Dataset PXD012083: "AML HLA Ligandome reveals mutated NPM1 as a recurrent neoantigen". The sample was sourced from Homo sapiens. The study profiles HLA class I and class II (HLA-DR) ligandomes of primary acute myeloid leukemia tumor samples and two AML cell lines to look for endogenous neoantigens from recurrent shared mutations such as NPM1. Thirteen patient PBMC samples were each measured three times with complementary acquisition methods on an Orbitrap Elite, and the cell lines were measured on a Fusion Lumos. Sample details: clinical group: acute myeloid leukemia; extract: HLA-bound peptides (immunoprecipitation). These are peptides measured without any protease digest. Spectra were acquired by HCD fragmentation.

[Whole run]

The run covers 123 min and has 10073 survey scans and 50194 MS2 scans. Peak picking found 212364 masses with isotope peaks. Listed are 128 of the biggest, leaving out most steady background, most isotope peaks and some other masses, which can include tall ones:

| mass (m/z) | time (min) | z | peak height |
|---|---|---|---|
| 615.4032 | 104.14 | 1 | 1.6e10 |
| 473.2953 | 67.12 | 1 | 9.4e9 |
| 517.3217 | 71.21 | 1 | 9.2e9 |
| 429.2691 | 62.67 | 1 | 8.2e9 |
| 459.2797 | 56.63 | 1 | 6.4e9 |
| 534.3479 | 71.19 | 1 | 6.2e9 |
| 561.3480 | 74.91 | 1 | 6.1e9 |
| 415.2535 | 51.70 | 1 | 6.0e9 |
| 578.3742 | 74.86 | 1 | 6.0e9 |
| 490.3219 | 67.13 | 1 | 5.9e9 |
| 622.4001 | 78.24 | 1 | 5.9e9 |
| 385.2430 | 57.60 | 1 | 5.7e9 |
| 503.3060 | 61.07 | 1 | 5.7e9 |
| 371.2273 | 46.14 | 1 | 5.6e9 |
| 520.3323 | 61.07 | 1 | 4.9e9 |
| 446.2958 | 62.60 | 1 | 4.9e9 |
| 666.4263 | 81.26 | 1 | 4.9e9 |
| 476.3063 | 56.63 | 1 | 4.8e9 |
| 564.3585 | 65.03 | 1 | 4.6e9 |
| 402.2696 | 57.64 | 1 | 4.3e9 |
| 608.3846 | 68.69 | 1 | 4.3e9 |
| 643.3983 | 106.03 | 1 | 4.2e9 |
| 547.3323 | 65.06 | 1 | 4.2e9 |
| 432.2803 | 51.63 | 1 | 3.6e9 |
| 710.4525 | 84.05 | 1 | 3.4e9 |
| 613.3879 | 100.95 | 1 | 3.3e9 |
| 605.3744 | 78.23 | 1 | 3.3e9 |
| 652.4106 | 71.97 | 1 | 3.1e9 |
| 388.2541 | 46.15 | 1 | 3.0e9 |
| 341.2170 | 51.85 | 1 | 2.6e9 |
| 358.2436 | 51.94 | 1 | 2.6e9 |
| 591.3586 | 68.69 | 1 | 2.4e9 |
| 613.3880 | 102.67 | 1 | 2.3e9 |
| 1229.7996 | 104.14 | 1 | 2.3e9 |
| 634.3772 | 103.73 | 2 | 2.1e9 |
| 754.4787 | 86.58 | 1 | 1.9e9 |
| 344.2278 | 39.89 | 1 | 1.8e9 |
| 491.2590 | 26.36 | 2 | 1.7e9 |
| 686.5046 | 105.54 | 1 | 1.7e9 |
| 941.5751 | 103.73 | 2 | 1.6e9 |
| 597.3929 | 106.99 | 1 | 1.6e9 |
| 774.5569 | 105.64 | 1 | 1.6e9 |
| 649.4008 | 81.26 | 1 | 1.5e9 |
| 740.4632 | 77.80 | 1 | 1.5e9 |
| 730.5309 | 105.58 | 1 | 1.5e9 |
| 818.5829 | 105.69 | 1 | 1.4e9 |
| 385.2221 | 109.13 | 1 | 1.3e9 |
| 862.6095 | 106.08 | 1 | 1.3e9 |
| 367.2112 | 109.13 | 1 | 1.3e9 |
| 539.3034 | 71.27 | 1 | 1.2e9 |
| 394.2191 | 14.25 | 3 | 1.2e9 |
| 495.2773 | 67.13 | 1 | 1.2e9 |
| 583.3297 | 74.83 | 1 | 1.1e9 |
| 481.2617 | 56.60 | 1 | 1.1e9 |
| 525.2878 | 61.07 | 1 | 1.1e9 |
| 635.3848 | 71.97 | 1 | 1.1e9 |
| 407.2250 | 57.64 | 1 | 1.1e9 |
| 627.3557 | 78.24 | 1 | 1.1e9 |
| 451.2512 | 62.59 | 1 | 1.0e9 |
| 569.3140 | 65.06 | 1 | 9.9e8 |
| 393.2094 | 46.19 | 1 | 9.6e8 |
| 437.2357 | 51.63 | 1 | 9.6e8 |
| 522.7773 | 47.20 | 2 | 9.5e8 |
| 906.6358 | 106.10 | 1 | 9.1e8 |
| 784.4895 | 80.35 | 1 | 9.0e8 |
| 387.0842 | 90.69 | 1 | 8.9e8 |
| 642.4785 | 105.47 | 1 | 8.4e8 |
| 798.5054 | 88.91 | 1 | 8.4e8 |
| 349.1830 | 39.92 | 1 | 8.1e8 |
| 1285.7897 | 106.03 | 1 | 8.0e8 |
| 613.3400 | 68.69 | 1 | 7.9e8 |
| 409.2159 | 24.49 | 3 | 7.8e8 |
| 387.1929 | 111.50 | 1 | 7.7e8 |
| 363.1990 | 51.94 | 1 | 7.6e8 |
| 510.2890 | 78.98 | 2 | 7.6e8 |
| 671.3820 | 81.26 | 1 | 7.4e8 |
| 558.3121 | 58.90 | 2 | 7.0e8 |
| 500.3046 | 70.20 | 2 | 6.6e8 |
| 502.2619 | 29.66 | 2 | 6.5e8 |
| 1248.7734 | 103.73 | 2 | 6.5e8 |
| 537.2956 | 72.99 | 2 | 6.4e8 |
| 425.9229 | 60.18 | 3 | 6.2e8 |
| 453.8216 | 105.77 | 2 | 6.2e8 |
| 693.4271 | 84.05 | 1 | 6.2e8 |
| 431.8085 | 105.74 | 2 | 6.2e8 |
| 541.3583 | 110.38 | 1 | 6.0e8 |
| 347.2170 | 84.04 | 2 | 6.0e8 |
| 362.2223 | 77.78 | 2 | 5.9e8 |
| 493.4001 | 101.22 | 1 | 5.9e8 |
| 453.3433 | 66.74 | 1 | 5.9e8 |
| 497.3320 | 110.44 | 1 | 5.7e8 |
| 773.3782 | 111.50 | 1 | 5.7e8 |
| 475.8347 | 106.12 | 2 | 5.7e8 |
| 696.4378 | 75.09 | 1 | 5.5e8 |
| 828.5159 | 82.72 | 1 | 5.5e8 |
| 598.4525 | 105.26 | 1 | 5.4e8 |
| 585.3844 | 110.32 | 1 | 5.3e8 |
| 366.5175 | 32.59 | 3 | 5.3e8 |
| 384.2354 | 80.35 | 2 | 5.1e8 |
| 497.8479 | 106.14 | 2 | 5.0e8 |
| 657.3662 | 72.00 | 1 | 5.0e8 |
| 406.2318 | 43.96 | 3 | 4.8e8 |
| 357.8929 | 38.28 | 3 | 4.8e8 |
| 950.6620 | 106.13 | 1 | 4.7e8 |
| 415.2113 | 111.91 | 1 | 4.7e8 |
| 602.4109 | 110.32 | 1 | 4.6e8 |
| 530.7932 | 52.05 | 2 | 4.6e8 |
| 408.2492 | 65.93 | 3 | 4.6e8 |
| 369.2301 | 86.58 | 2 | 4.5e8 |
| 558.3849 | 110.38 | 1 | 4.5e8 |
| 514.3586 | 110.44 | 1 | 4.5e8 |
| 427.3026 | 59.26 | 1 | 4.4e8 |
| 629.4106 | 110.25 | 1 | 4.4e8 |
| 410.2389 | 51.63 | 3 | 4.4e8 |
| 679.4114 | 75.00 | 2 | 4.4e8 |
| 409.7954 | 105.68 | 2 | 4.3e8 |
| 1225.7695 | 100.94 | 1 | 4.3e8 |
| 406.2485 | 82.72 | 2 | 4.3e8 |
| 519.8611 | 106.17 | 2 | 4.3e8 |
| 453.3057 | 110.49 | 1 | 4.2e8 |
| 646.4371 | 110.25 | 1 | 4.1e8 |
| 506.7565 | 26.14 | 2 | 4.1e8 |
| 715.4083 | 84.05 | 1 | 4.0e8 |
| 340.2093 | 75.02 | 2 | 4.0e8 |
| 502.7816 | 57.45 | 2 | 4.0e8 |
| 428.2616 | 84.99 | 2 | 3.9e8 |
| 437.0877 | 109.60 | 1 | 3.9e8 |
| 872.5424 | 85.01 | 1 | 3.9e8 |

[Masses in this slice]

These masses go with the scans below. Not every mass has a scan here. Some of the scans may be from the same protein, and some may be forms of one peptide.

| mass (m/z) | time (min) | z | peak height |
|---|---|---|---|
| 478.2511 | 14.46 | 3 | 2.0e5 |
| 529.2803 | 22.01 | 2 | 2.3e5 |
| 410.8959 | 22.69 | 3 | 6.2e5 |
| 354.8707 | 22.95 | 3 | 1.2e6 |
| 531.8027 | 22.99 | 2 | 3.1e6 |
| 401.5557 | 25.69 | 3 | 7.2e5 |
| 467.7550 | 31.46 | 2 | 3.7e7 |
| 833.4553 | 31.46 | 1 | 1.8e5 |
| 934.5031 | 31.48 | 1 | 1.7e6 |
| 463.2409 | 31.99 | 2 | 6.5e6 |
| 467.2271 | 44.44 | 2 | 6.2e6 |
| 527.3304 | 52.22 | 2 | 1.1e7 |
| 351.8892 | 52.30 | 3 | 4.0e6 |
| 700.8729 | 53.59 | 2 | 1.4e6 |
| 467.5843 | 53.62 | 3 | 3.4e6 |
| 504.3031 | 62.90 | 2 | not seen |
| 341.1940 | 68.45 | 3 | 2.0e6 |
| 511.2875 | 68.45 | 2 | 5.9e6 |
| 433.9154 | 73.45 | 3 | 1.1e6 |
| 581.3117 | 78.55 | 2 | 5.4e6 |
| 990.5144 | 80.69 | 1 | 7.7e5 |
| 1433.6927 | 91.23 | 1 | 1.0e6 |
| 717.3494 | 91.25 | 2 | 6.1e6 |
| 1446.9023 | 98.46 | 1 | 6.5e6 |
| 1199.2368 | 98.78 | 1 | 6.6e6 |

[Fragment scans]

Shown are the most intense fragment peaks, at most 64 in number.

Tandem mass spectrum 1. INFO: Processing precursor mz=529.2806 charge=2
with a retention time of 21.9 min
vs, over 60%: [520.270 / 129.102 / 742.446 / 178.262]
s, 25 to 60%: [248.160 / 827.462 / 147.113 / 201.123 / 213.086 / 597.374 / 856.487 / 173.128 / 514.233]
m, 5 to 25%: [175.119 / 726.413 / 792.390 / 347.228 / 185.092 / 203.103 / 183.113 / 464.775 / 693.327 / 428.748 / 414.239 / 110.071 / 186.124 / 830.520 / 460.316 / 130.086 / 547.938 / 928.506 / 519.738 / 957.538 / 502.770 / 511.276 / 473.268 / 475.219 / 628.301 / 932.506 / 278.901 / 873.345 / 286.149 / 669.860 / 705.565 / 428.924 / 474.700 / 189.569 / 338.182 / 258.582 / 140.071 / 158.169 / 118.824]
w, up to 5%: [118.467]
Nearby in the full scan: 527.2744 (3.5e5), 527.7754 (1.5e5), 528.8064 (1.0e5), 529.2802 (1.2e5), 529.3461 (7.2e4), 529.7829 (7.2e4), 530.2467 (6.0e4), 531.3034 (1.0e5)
Suggested sequence: ETTEHLVTK
Confidence in the match: high, 99%
Peak annotations: imm H (110.071) | y1-H2O (129.102) | y1-NH3 (130.086) | y1 (147.113) | internal VT-CO (173.128) | internal VT-H2O (183.113) | internal VT (201.123) | a2 (203.103) | b2-H2O (213.086) | y2 (248.160) | y3 (347.228) | y7 2+ (414.239) | y4 (460.316) | parent-H2O 2+ (520.270) | y5 (597.374) | b6-H2O (693.327) | y6 (726.413) | b7-H2O (792.390) | y7 (827.462) | y8 (928.506)

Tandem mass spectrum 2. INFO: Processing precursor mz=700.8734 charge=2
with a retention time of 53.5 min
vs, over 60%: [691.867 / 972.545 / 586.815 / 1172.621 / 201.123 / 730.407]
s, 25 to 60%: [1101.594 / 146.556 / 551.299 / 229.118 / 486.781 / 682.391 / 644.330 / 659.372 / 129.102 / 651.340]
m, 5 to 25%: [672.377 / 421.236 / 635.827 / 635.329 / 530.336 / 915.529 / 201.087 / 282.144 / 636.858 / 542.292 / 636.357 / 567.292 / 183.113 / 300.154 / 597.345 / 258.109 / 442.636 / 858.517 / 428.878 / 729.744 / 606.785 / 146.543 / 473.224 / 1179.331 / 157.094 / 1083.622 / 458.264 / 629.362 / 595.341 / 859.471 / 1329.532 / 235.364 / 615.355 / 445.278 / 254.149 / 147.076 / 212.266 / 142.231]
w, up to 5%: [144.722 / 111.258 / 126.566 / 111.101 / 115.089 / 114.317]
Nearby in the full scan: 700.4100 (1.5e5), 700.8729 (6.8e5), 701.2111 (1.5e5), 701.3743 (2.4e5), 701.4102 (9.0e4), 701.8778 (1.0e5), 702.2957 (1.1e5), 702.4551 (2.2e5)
Suggested sequence: EVAEGGKAELERL
Confidence in the match: high, 99%
Peak annotations: internal AE (201.087) | a2 (201.123) | b2 (229.118) | internal AEG (258.109) | b3-H2O (282.144) | b3 (300.154) | y7-NH3 2+ (421.236) | y8 2+ (458.264) | y9 2+ (486.781) | y4 (530.336) | y10-H2O 2+ (542.292) | y10 2+ (551.299) | y11 2+ (586.815) | b12 2+ (635.329) | b12 2+ M+1 (635.827) | y12 2+ (636.357) | y12 2+ M+1 (636.858) | y5 (659.372) | parent-H2O 2+ (691.867) | y6 (730.407) | y7 (858.517) | y8 (915.529) | y9 (972.545) | y10 (1101.594) | y11 (1172.621)

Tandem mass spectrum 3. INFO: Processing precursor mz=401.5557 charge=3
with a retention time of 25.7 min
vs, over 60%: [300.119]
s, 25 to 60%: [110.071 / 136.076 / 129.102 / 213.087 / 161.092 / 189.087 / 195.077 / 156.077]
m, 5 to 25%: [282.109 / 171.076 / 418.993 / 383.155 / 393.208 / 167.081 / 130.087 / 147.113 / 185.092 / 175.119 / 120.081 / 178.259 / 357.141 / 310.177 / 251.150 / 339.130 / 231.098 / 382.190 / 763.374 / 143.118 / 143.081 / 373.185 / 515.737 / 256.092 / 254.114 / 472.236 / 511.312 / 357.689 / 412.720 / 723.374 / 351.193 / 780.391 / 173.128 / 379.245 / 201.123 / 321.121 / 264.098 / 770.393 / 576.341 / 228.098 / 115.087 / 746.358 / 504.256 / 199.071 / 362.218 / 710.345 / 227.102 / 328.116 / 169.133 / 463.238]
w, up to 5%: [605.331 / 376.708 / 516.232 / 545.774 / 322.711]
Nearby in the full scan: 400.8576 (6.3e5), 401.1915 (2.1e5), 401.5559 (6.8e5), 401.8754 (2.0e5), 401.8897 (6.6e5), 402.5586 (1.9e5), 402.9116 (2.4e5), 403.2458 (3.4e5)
Suggested sequence: KIHTGENLYK
Confidence in the match: high, 99%
Peak annotations: imm H (110.071) | y1-H2O (129.102) | y1-NH3 (130.087) | imm Y (136.076) | y1 (147.113) | y2 (310.177) | b3-NH3 (362.218) | b3 (379.245) | b7-NH3 2+ (382.190) | y8-H2O 2+ (472.236) | y6 (723.374) | b7-NH3 (763.374) | b7 (780.391)

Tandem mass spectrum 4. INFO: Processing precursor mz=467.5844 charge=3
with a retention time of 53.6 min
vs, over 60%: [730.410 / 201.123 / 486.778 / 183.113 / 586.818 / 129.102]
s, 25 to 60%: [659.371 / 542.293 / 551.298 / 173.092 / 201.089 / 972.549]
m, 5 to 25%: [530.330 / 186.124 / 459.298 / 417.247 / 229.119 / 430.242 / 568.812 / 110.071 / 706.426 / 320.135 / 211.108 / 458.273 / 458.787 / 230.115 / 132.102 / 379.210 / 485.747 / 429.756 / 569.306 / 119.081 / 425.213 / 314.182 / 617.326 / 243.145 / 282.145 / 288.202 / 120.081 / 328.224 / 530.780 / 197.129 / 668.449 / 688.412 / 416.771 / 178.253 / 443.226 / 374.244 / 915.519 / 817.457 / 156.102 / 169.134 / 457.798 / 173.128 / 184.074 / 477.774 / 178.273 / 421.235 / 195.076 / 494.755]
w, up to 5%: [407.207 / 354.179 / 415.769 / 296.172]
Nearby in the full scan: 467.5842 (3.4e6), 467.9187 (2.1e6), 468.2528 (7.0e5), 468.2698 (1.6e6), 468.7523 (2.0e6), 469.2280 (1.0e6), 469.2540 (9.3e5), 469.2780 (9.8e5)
The same neutral mass as scan 2, at another charge and at about the same time. Shared peaks include that scan's y4, y5, y6, y8, y9, y9 2+, y10 2+ and y11 2+.
Suggested sequence: EVAEGGKAELERL
Confidence in the match: high, 99%
Peak annotations: y1 (132.102) | internal AE-CO (173.092) | internal GK (186.124) | internal AE (201.089) | a2 (201.123) | b2-H2O (211.108) | b2 (229.119) | internal GGK (243.145) | b3-H2O (282.145) | y2 (288.202) | internal GGKA (314.182) | y3 (417.247) | y7 2+ (429.756) | y9-H2O 2+ (477.774) | y9 2+ (486.778) | y4 (530.330) | y10-H2O 2+ (542.293) | y10 2+ (551.298) | y11 2+ (586.818) | y5 (659.371) | y6 (730.410) | y8 (915.519) | y9 (972.549)

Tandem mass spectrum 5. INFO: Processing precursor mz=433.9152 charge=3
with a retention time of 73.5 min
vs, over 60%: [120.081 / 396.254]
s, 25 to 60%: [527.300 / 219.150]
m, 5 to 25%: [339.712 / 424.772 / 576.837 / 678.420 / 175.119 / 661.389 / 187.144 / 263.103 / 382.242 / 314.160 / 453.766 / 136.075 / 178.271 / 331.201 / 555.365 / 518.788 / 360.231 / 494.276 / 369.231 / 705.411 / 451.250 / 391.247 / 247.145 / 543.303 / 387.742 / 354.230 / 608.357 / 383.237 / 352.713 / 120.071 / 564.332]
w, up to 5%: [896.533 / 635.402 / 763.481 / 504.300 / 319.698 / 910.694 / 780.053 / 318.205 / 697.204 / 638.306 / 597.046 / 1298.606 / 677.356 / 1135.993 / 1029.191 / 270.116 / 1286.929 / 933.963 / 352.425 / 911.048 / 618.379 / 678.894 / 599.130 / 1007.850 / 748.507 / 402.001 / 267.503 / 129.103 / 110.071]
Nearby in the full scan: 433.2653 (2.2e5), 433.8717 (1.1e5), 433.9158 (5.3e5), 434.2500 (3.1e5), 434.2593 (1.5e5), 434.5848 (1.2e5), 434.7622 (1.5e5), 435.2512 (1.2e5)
Suggested sequence: FVFDLPIHRR
Confidence in the match: high, 99%
Peak annotations: imm H (110.071) | imm F (120.081) | y1 (175.119) | a2 (219.150) | b2 (247.145) | internal FD (263.103) | y5-NH3 2+ (331.201) | y5 2+ (339.712) | y6-NH3 2+ (387.742) | y6 2+ (396.254) | y3-NH3 (451.250) | y7 2+ (453.766) | y8-NH3 2+ (518.788) | y8 2+ (527.300) | y4-NH3 (564.332) | y9 2+ (576.837) | y5-NH3 (661.389) | y5 (678.420)

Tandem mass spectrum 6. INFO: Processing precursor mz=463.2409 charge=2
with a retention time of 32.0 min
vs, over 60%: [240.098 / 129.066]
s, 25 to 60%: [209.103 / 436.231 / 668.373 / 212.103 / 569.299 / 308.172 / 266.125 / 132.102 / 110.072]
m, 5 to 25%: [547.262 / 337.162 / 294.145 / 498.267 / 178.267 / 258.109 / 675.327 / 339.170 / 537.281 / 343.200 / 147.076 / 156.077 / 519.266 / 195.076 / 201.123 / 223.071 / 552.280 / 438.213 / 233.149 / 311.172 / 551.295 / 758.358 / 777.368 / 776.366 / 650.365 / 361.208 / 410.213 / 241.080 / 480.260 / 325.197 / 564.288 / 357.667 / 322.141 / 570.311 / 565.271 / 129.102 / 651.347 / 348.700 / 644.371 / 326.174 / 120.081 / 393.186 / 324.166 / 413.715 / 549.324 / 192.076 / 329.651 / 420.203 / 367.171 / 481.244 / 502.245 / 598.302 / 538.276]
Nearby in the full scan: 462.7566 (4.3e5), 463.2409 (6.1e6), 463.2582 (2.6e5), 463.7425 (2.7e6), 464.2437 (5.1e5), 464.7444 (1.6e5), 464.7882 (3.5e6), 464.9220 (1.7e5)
Suggested sequence: EQVAHQTI
Confidence in the match: high, 99%
Peak annotations: imm H (110.072) | y1 (132.102) | internal AH (209.103) | y2 (233.149) | b2-H2O (240.098) | b2-NH3 (241.080) | b2 (258.109) | internal HQ (266.125) | internal VAH (308.172) | y6-NH3 2+ (326.174) | internal AHQ (337.162) | b3-H2O (339.170) | y3-H2O (343.200) | y3 (361.208) | internal HQT (367.171) | internal QVAH (436.231) | internal AHQT (438.213) | y4-H2O (480.260) | y4-NH3 (481.244) | y4 (498.267) | a5 (537.281) | b5-H2O (547.262) | y5-H2O (551.295) | y5-NH3 (552.280) | b5 (565.271) | y5 (569.299) | y6-H2O (650.365) | y6-NH3 (651.347) | y6 (668.373) | b6-H2O (675.327) | b7-H2O (776.366) | b7-H2O M+1 (777.368)

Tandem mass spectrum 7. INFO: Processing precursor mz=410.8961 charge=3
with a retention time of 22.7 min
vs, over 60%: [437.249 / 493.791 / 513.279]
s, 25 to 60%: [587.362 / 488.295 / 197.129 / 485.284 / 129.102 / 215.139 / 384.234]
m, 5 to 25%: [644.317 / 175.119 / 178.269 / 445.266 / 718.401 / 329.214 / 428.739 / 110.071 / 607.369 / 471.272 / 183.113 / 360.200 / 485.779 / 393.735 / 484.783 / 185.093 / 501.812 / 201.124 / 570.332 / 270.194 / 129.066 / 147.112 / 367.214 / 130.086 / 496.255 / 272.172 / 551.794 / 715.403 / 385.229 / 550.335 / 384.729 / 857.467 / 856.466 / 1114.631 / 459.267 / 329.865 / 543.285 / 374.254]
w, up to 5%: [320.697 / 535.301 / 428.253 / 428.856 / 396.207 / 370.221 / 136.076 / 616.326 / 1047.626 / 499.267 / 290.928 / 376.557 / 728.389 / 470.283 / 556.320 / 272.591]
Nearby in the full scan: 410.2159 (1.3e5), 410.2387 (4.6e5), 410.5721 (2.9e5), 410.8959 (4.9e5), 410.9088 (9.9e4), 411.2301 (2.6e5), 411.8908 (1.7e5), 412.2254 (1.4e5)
Suggested sequence: RINEMVNRAK
Confidence in the match: high, 99%
Peak annotations: y1-H2O (129.102) | y1-NH3 (130.086) | y1 (147.112) | y2-NH3 (201.124) | b2 (270.194) | b3-NH3 (367.214) | internal VNR (370.221) | y3 (374.254) | b3 (384.234) | y4-H2O (470.283) | y4-NH3 (471.272) | a4 (485.284) | y4 (488.295) | b4-NH3 (496.255) | b4 (513.279) | y5-NH3 (570.332) | y5 (587.362) | a5 (616.326) | b5 (644.317) | y6 (718.401)

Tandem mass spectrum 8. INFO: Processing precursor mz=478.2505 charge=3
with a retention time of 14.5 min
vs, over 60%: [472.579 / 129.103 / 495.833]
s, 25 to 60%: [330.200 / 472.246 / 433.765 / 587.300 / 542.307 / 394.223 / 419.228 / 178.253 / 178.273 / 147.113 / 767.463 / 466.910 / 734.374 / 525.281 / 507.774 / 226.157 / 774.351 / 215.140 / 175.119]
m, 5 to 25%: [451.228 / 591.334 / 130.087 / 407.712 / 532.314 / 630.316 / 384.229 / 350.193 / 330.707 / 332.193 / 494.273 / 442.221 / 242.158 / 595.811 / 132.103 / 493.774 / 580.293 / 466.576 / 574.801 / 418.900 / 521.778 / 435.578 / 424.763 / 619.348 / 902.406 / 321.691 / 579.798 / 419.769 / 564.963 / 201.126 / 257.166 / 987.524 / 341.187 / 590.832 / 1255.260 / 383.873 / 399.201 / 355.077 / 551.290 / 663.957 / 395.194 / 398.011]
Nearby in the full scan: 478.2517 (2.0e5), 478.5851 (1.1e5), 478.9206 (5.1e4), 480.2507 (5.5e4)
Suggested sequence: RTKPSEDSLSGQK
Confidence in the match: high, 99%
Peak annotations: y1-H2O (129.103) | y1-NH3 (130.087) | y1 (147.113) | b4 2+ (242.158) | y3 (332.193) | b6-H2O 2+ (341.187) | b6 2+ (350.193) | b7-NH3 2+ (399.201) | b7 2+ (407.712) | y4 (419.228) | b8-H2O 2+ (442.221) | b8 2+ (451.228) | parent-H2O 3+ (472.246) | parent-NH3 3+ (472.579) | b9 2+ (507.774) | y5 (532.314) | b10 2+ (551.290) | b11 2+ (579.798) | y6 (619.348) | y12-NH3 2+ (630.316) | y7 (734.374)

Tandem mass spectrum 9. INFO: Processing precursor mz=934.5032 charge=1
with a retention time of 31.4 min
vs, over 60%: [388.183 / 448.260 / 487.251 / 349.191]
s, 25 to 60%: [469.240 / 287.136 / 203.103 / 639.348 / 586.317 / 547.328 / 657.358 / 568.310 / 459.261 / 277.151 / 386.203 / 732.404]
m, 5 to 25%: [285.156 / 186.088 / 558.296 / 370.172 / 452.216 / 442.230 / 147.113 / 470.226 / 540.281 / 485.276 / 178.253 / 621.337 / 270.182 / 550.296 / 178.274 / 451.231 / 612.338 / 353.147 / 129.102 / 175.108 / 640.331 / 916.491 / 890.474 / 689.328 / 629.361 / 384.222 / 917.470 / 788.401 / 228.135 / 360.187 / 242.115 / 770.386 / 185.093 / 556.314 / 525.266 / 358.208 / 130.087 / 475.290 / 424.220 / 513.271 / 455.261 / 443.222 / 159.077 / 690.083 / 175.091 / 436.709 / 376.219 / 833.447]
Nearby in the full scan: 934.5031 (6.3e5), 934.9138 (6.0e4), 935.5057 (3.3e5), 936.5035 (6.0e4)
Suggested sequence: TTGQVVAMK
Confidence in the match: high, 99%
Peak annotations: y1-H2O (129.102) | y1 (147.113) | internal TG (159.077) | a2 (175.108) | internal GQ (186.088) | b2 (203.103) | internal QV (228.135) | internal VVA (270.182) | internal GQV (285.156) | internal TGQ (287.136) | y3 (349.191) | a4 (360.187) | b4-H2O (370.172) | internal GQVV (384.222) | internal TGQV (386.203) | b4 (388.183) | y4 (448.260) | b5-H2O (469.240) | b5-NH3 (470.226) | b5 (487.251) | y5 (547.328) | b6-H2O (568.310) | b6 (586.317) | a7 (629.361) | b7-H2O (639.348) | b7-NH3 (640.331) | b7 (657.358) | y7 (732.404) | b8-H2O (770.386) | b8 (788.401) | parent-H2O (916.491) | parent-NH3 (917.470)

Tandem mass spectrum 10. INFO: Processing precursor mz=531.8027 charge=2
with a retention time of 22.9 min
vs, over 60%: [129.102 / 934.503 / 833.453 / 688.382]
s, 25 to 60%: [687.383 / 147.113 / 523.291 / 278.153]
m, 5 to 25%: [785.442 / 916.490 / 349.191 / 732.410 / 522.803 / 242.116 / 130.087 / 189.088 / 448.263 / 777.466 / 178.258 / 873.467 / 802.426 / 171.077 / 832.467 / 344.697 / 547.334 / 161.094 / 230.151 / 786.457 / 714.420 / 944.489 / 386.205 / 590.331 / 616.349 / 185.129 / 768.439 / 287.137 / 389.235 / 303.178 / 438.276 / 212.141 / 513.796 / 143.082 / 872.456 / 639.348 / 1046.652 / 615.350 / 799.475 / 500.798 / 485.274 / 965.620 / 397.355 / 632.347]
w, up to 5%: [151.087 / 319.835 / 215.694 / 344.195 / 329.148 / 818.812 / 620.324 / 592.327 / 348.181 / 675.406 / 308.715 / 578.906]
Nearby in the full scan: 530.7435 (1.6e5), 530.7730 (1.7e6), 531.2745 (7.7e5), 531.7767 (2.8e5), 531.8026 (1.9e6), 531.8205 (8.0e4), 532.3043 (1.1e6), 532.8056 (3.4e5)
Compared with scan 9, this peptide measures about 128.09 Da heavier. Shared peaks include scan 9's y1, y3, y4, y5 and y7. Moved by the same mass: scan 9's b5 to 615.350 (b6 here), b6 to 714.420 (b7 here), b7 to 785.442 (b8 here), b8 to 916.490 (b9 here).
Suggested sequence: KTTGQVVAMK
Confidence in the match: high, 99%
Peak annotations: y1-H2O (129.102) | y1-NH3 (130.087) | y1 (147.113) | b2-H2O (212.141) | b2 (230.151) | y2 (278.153) | internal TGQ (287.137) | y3 (349.191) | internal TGQV (386.205) | y4 (448.263) | parent-H2O 2+ (522.803) | parent-NH3 2+ (523.291) | y5 (547.334) | b6 (615.350) | b7 (714.420) | y7 (732.410) | b8-NH3 (768.439) | b8 (785.442) | y8 (833.453) | b9 (916.490) | y9 (934.503)
Probably co-isolated: STANPSTVAGR [z=2] - b2 (189.088) | y3 (303.178) | y6 (590.331) | y7 (687.383) | y9 (872.456)

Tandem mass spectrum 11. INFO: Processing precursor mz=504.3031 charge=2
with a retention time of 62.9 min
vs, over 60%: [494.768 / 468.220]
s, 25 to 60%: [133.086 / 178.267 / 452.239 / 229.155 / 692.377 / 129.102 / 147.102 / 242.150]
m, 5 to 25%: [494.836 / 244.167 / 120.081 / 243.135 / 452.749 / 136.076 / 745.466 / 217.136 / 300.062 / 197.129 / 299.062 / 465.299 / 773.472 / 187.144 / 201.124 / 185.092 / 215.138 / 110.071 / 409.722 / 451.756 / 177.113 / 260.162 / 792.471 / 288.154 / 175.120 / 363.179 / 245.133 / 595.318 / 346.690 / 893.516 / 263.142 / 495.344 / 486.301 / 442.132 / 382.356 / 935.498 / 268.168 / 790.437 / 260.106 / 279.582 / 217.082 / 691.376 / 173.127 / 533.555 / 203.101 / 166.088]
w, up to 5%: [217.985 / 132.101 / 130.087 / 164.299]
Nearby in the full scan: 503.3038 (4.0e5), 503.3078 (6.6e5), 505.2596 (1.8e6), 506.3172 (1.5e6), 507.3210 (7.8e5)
Suggested sequence: unassigned

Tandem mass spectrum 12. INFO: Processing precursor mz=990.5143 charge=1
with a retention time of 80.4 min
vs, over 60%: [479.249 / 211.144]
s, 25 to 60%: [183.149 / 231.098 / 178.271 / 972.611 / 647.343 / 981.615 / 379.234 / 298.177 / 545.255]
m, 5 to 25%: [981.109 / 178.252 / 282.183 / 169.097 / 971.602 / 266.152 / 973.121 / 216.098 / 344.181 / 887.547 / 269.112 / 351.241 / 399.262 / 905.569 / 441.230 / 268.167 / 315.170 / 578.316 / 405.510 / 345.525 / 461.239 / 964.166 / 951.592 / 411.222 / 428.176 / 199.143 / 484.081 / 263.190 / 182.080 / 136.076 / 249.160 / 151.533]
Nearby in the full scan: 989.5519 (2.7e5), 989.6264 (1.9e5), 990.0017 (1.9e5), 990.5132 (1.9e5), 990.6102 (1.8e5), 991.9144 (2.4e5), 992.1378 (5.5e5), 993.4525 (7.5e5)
Suggested sequence: TELPAPLSY
Confidence in the match: high, 99%
Peak annotations: imm Y (136.076) | y1 (182.080) | b2 (231.098) | internal PAP (266.152) | y2 (269.112) | internal LPA (282.183) | internal PLS (298.177) | b3 (344.181) | internal LPAP (379.234) | internal ELPA (411.222) | b4 (441.230) | y4-H2O (461.239) | y4 (479.249) | y6 (647.343)

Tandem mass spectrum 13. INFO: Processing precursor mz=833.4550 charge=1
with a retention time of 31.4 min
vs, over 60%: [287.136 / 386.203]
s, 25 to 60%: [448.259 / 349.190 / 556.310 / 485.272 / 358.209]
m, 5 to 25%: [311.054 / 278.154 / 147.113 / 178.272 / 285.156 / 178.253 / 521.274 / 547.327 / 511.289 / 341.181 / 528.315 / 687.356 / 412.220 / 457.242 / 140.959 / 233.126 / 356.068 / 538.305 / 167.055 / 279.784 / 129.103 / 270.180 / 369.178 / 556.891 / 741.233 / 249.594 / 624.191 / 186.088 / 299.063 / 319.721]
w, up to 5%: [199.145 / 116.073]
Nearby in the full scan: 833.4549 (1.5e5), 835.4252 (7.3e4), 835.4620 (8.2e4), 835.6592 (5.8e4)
Against scan 9, the neutral mass is about 101.05 Da lighter. Shared peaks include that scan's y1, y3, y4 and y5. Moved by the same mass: scan 9's b4 to 287.136 (b3 here), b5 to 386.203 (b4 here), b6 to 485.272 (b5 here), b7 to 556.310 (b6 here), b8 to 687.356 (b7 here).
Suggested sequence: TGQVVAMK
Confidence in the match: high, 99%
Peak annotations: y1-H2O (129.103) | y1 (147.113) | internal GQ (186.088) | internal VV (199.145) | internal VVA (270.180) | y2 (278.154) | internal GQV (285.156) | b3 (287.136) | y3 (349.190) | a4 (358.209) | b4-NH3 (369.178) | b4 (386.203) | y4 (448.259) | b5 (485.272) | a6 (528.315) | y5 (547.327) | b6 (556.310) | b7 (687.356)

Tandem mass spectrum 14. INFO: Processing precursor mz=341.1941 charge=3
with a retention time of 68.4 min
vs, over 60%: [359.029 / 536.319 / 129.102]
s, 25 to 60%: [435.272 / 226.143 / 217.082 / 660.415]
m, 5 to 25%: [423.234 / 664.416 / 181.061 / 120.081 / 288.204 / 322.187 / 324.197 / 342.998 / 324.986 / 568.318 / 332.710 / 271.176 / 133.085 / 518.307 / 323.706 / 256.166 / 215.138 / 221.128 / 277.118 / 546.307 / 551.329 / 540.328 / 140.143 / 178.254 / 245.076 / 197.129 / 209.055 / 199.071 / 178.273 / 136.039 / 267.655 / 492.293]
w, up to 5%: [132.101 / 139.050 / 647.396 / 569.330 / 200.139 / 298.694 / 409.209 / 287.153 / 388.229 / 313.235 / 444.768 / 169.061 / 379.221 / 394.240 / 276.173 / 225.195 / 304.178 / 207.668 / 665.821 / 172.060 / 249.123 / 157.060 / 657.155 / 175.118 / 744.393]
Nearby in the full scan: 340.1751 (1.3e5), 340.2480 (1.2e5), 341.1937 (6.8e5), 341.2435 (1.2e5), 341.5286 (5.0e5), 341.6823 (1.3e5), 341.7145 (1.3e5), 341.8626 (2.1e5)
Suggested sequence: DELKTFRL
Confidence in the match: high, 99%
Peak annotations: imm F (120.081) | y1 (132.101) | a2 (217.082) | b2 (245.076) | y2-NH3 (271.176) | y2 (288.204) | y5-H2O 2+ (323.706) | y5-NH3 2+ (324.197) | y5 2+ (332.710) | y3 (435.272) | y7-H2O 2+ (444.768) | y4-H2O (518.307) | y4 (536.319) | y5-NH3 (647.396) | y5 (664.416)

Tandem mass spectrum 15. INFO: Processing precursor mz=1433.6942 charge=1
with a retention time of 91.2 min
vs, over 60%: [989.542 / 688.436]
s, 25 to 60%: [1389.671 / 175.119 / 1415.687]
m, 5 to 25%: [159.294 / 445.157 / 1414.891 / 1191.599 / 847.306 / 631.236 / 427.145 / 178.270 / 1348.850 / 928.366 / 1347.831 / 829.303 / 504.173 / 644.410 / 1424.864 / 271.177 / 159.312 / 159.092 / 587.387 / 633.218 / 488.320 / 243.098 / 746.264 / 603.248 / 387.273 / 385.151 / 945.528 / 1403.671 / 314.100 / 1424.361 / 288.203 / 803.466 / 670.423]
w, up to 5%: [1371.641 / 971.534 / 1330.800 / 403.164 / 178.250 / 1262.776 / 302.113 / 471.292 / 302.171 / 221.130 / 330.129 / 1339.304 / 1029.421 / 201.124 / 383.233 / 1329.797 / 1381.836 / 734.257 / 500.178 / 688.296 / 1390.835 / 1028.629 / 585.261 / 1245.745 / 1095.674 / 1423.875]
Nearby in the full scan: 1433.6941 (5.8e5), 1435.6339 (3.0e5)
Suggested sequence: [Acetyl]-AESDWDTVTVLR
Confidence in the match: high, 99%
Peak annotations: imm W (159.092) | y1 (175.119) | internal TV (201.124) | b2 (243.098) | y2 (288.203) | internal DW (302.113) | internal TVT (302.171) | b3 (330.129) | internal WDT-H2O (385.151) | y3 (387.273) | internal WDT (403.164) | b4 (445.157) | y4 (488.320) | internal SDWD (504.173) | y5 (587.387) | b5 (631.236) | y6-H2O (670.423) | y6 (688.436) | b6 (746.264) | y7 (803.466) | b7-H2O (829.303) | b7 (847.306) | b8-H2O (928.366) | y8-H2O (971.534) | y8 (989.542) | b9-H2O (1029.421) | y10 (1191.599) | parent-H2O (1415.687)

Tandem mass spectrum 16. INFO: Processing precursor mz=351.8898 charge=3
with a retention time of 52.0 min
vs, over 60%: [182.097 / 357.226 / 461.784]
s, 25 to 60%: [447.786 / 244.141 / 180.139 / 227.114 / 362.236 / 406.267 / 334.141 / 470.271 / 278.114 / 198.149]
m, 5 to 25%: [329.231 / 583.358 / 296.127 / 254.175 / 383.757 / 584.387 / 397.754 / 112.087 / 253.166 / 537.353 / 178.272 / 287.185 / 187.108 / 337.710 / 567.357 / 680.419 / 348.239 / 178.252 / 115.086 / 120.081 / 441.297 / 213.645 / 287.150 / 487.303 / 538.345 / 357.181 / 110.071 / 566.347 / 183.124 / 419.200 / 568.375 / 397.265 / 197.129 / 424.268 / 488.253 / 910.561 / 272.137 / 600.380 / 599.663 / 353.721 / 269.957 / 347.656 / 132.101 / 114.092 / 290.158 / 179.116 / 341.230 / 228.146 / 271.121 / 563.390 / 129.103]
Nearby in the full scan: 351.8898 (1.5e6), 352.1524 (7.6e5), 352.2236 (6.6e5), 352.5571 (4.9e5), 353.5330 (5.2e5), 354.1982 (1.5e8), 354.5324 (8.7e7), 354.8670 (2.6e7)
Suggested sequence: SRLPLRAQI
Confidence in the match: high, 99%
Peak annotations: imm R-NH3 (112.087) | y1-H2O (114.092) | y1 (132.101) | b3 2+ (179.116) | b2-NH3 (227.114) | internal RA (228.146) | b2 (244.141) | a3 (329.231) | internal LRA (341.230) | b6-NH3 2+ (353.721) | b3 (357.226) | b6 2+ (362.236) | b7 2+ (397.754) | b8 2+ (461.784) | y4-NH3 (470.271) | y4 (487.303) | b5 (567.357) | y5-NH3 (583.358) | y5 (600.380) | y6-NH3 (680.419)

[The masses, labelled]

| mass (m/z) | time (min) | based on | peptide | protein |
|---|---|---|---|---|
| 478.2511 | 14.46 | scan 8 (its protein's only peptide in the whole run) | RTKPSEDSLSGQK | FXR2 (rests on one peptide) |
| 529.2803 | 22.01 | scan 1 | ETTEHLVTK | KIF11 |
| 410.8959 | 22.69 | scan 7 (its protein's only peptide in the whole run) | RINEMVNRAK | NAGK (rests on one peptide) |
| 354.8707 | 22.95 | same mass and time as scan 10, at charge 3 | KTTGQVVAMK | CDK1 |
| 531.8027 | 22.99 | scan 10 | KTTGQVVAMK | CDK1 |
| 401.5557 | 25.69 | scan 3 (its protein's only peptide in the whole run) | KIHTGENLYK | ZNF267 (rests on one peptide) |
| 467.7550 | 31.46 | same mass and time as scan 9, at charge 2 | TTGQVVAMK | CDK1 |
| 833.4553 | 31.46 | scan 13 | TGQVVAMK | CDK1 |
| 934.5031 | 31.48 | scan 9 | TTGQVVAMK | CDK1 |
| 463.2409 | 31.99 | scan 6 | EQVAHQTI | CDC37 |
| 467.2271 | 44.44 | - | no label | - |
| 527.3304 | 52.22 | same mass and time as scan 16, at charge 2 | SRLPLRAQI | KIF11 |
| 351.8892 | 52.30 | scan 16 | SRLPLRAQI | KIF11 |
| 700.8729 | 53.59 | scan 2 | EVAEGGKAELERL | CDC37 |
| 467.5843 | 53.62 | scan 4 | EVAEGGKAELERL | CDC37 |
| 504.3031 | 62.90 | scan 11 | no label | - |
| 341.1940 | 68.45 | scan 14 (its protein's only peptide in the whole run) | DELKTFRL | CDC25B (rests on one peptide) |
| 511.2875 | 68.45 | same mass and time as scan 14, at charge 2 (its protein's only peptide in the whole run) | DELKTFRL | CDC25B (rests on one peptide) |
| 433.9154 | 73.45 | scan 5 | FVFDLPIHRR | GBP3 |
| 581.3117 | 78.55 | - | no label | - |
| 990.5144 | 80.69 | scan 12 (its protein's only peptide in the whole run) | TELPAPLSY | PSEN1 (rests on one peptide) |
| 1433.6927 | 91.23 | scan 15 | [Acetyl]-AESDWDTVTVLR | EDF1 |
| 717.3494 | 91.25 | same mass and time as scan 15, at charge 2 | [Acetyl]-AESDWDTVTVLR | EDF1 |
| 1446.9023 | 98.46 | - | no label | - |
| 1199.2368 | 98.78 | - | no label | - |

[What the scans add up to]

- Scans 1 and 16: 2 peptides of Kinesin-like protein KIF11 (KIF11, P52732). These scans cover residues 1037-1054 of its 1056 residues.
- Scans 2, 4 and 6: 2 peptides of Hsp90 co-chaperone Cdc37 (CDC37, Q16543). These scans cover residues 72-84 and 207-214 of its 378 residues.
- Scans 9, 10 and 13: 3 peptides of Cyclin-dependent kinase 1 (CDK1, P06493). These scans cover residues 24-33 of its 297 residues.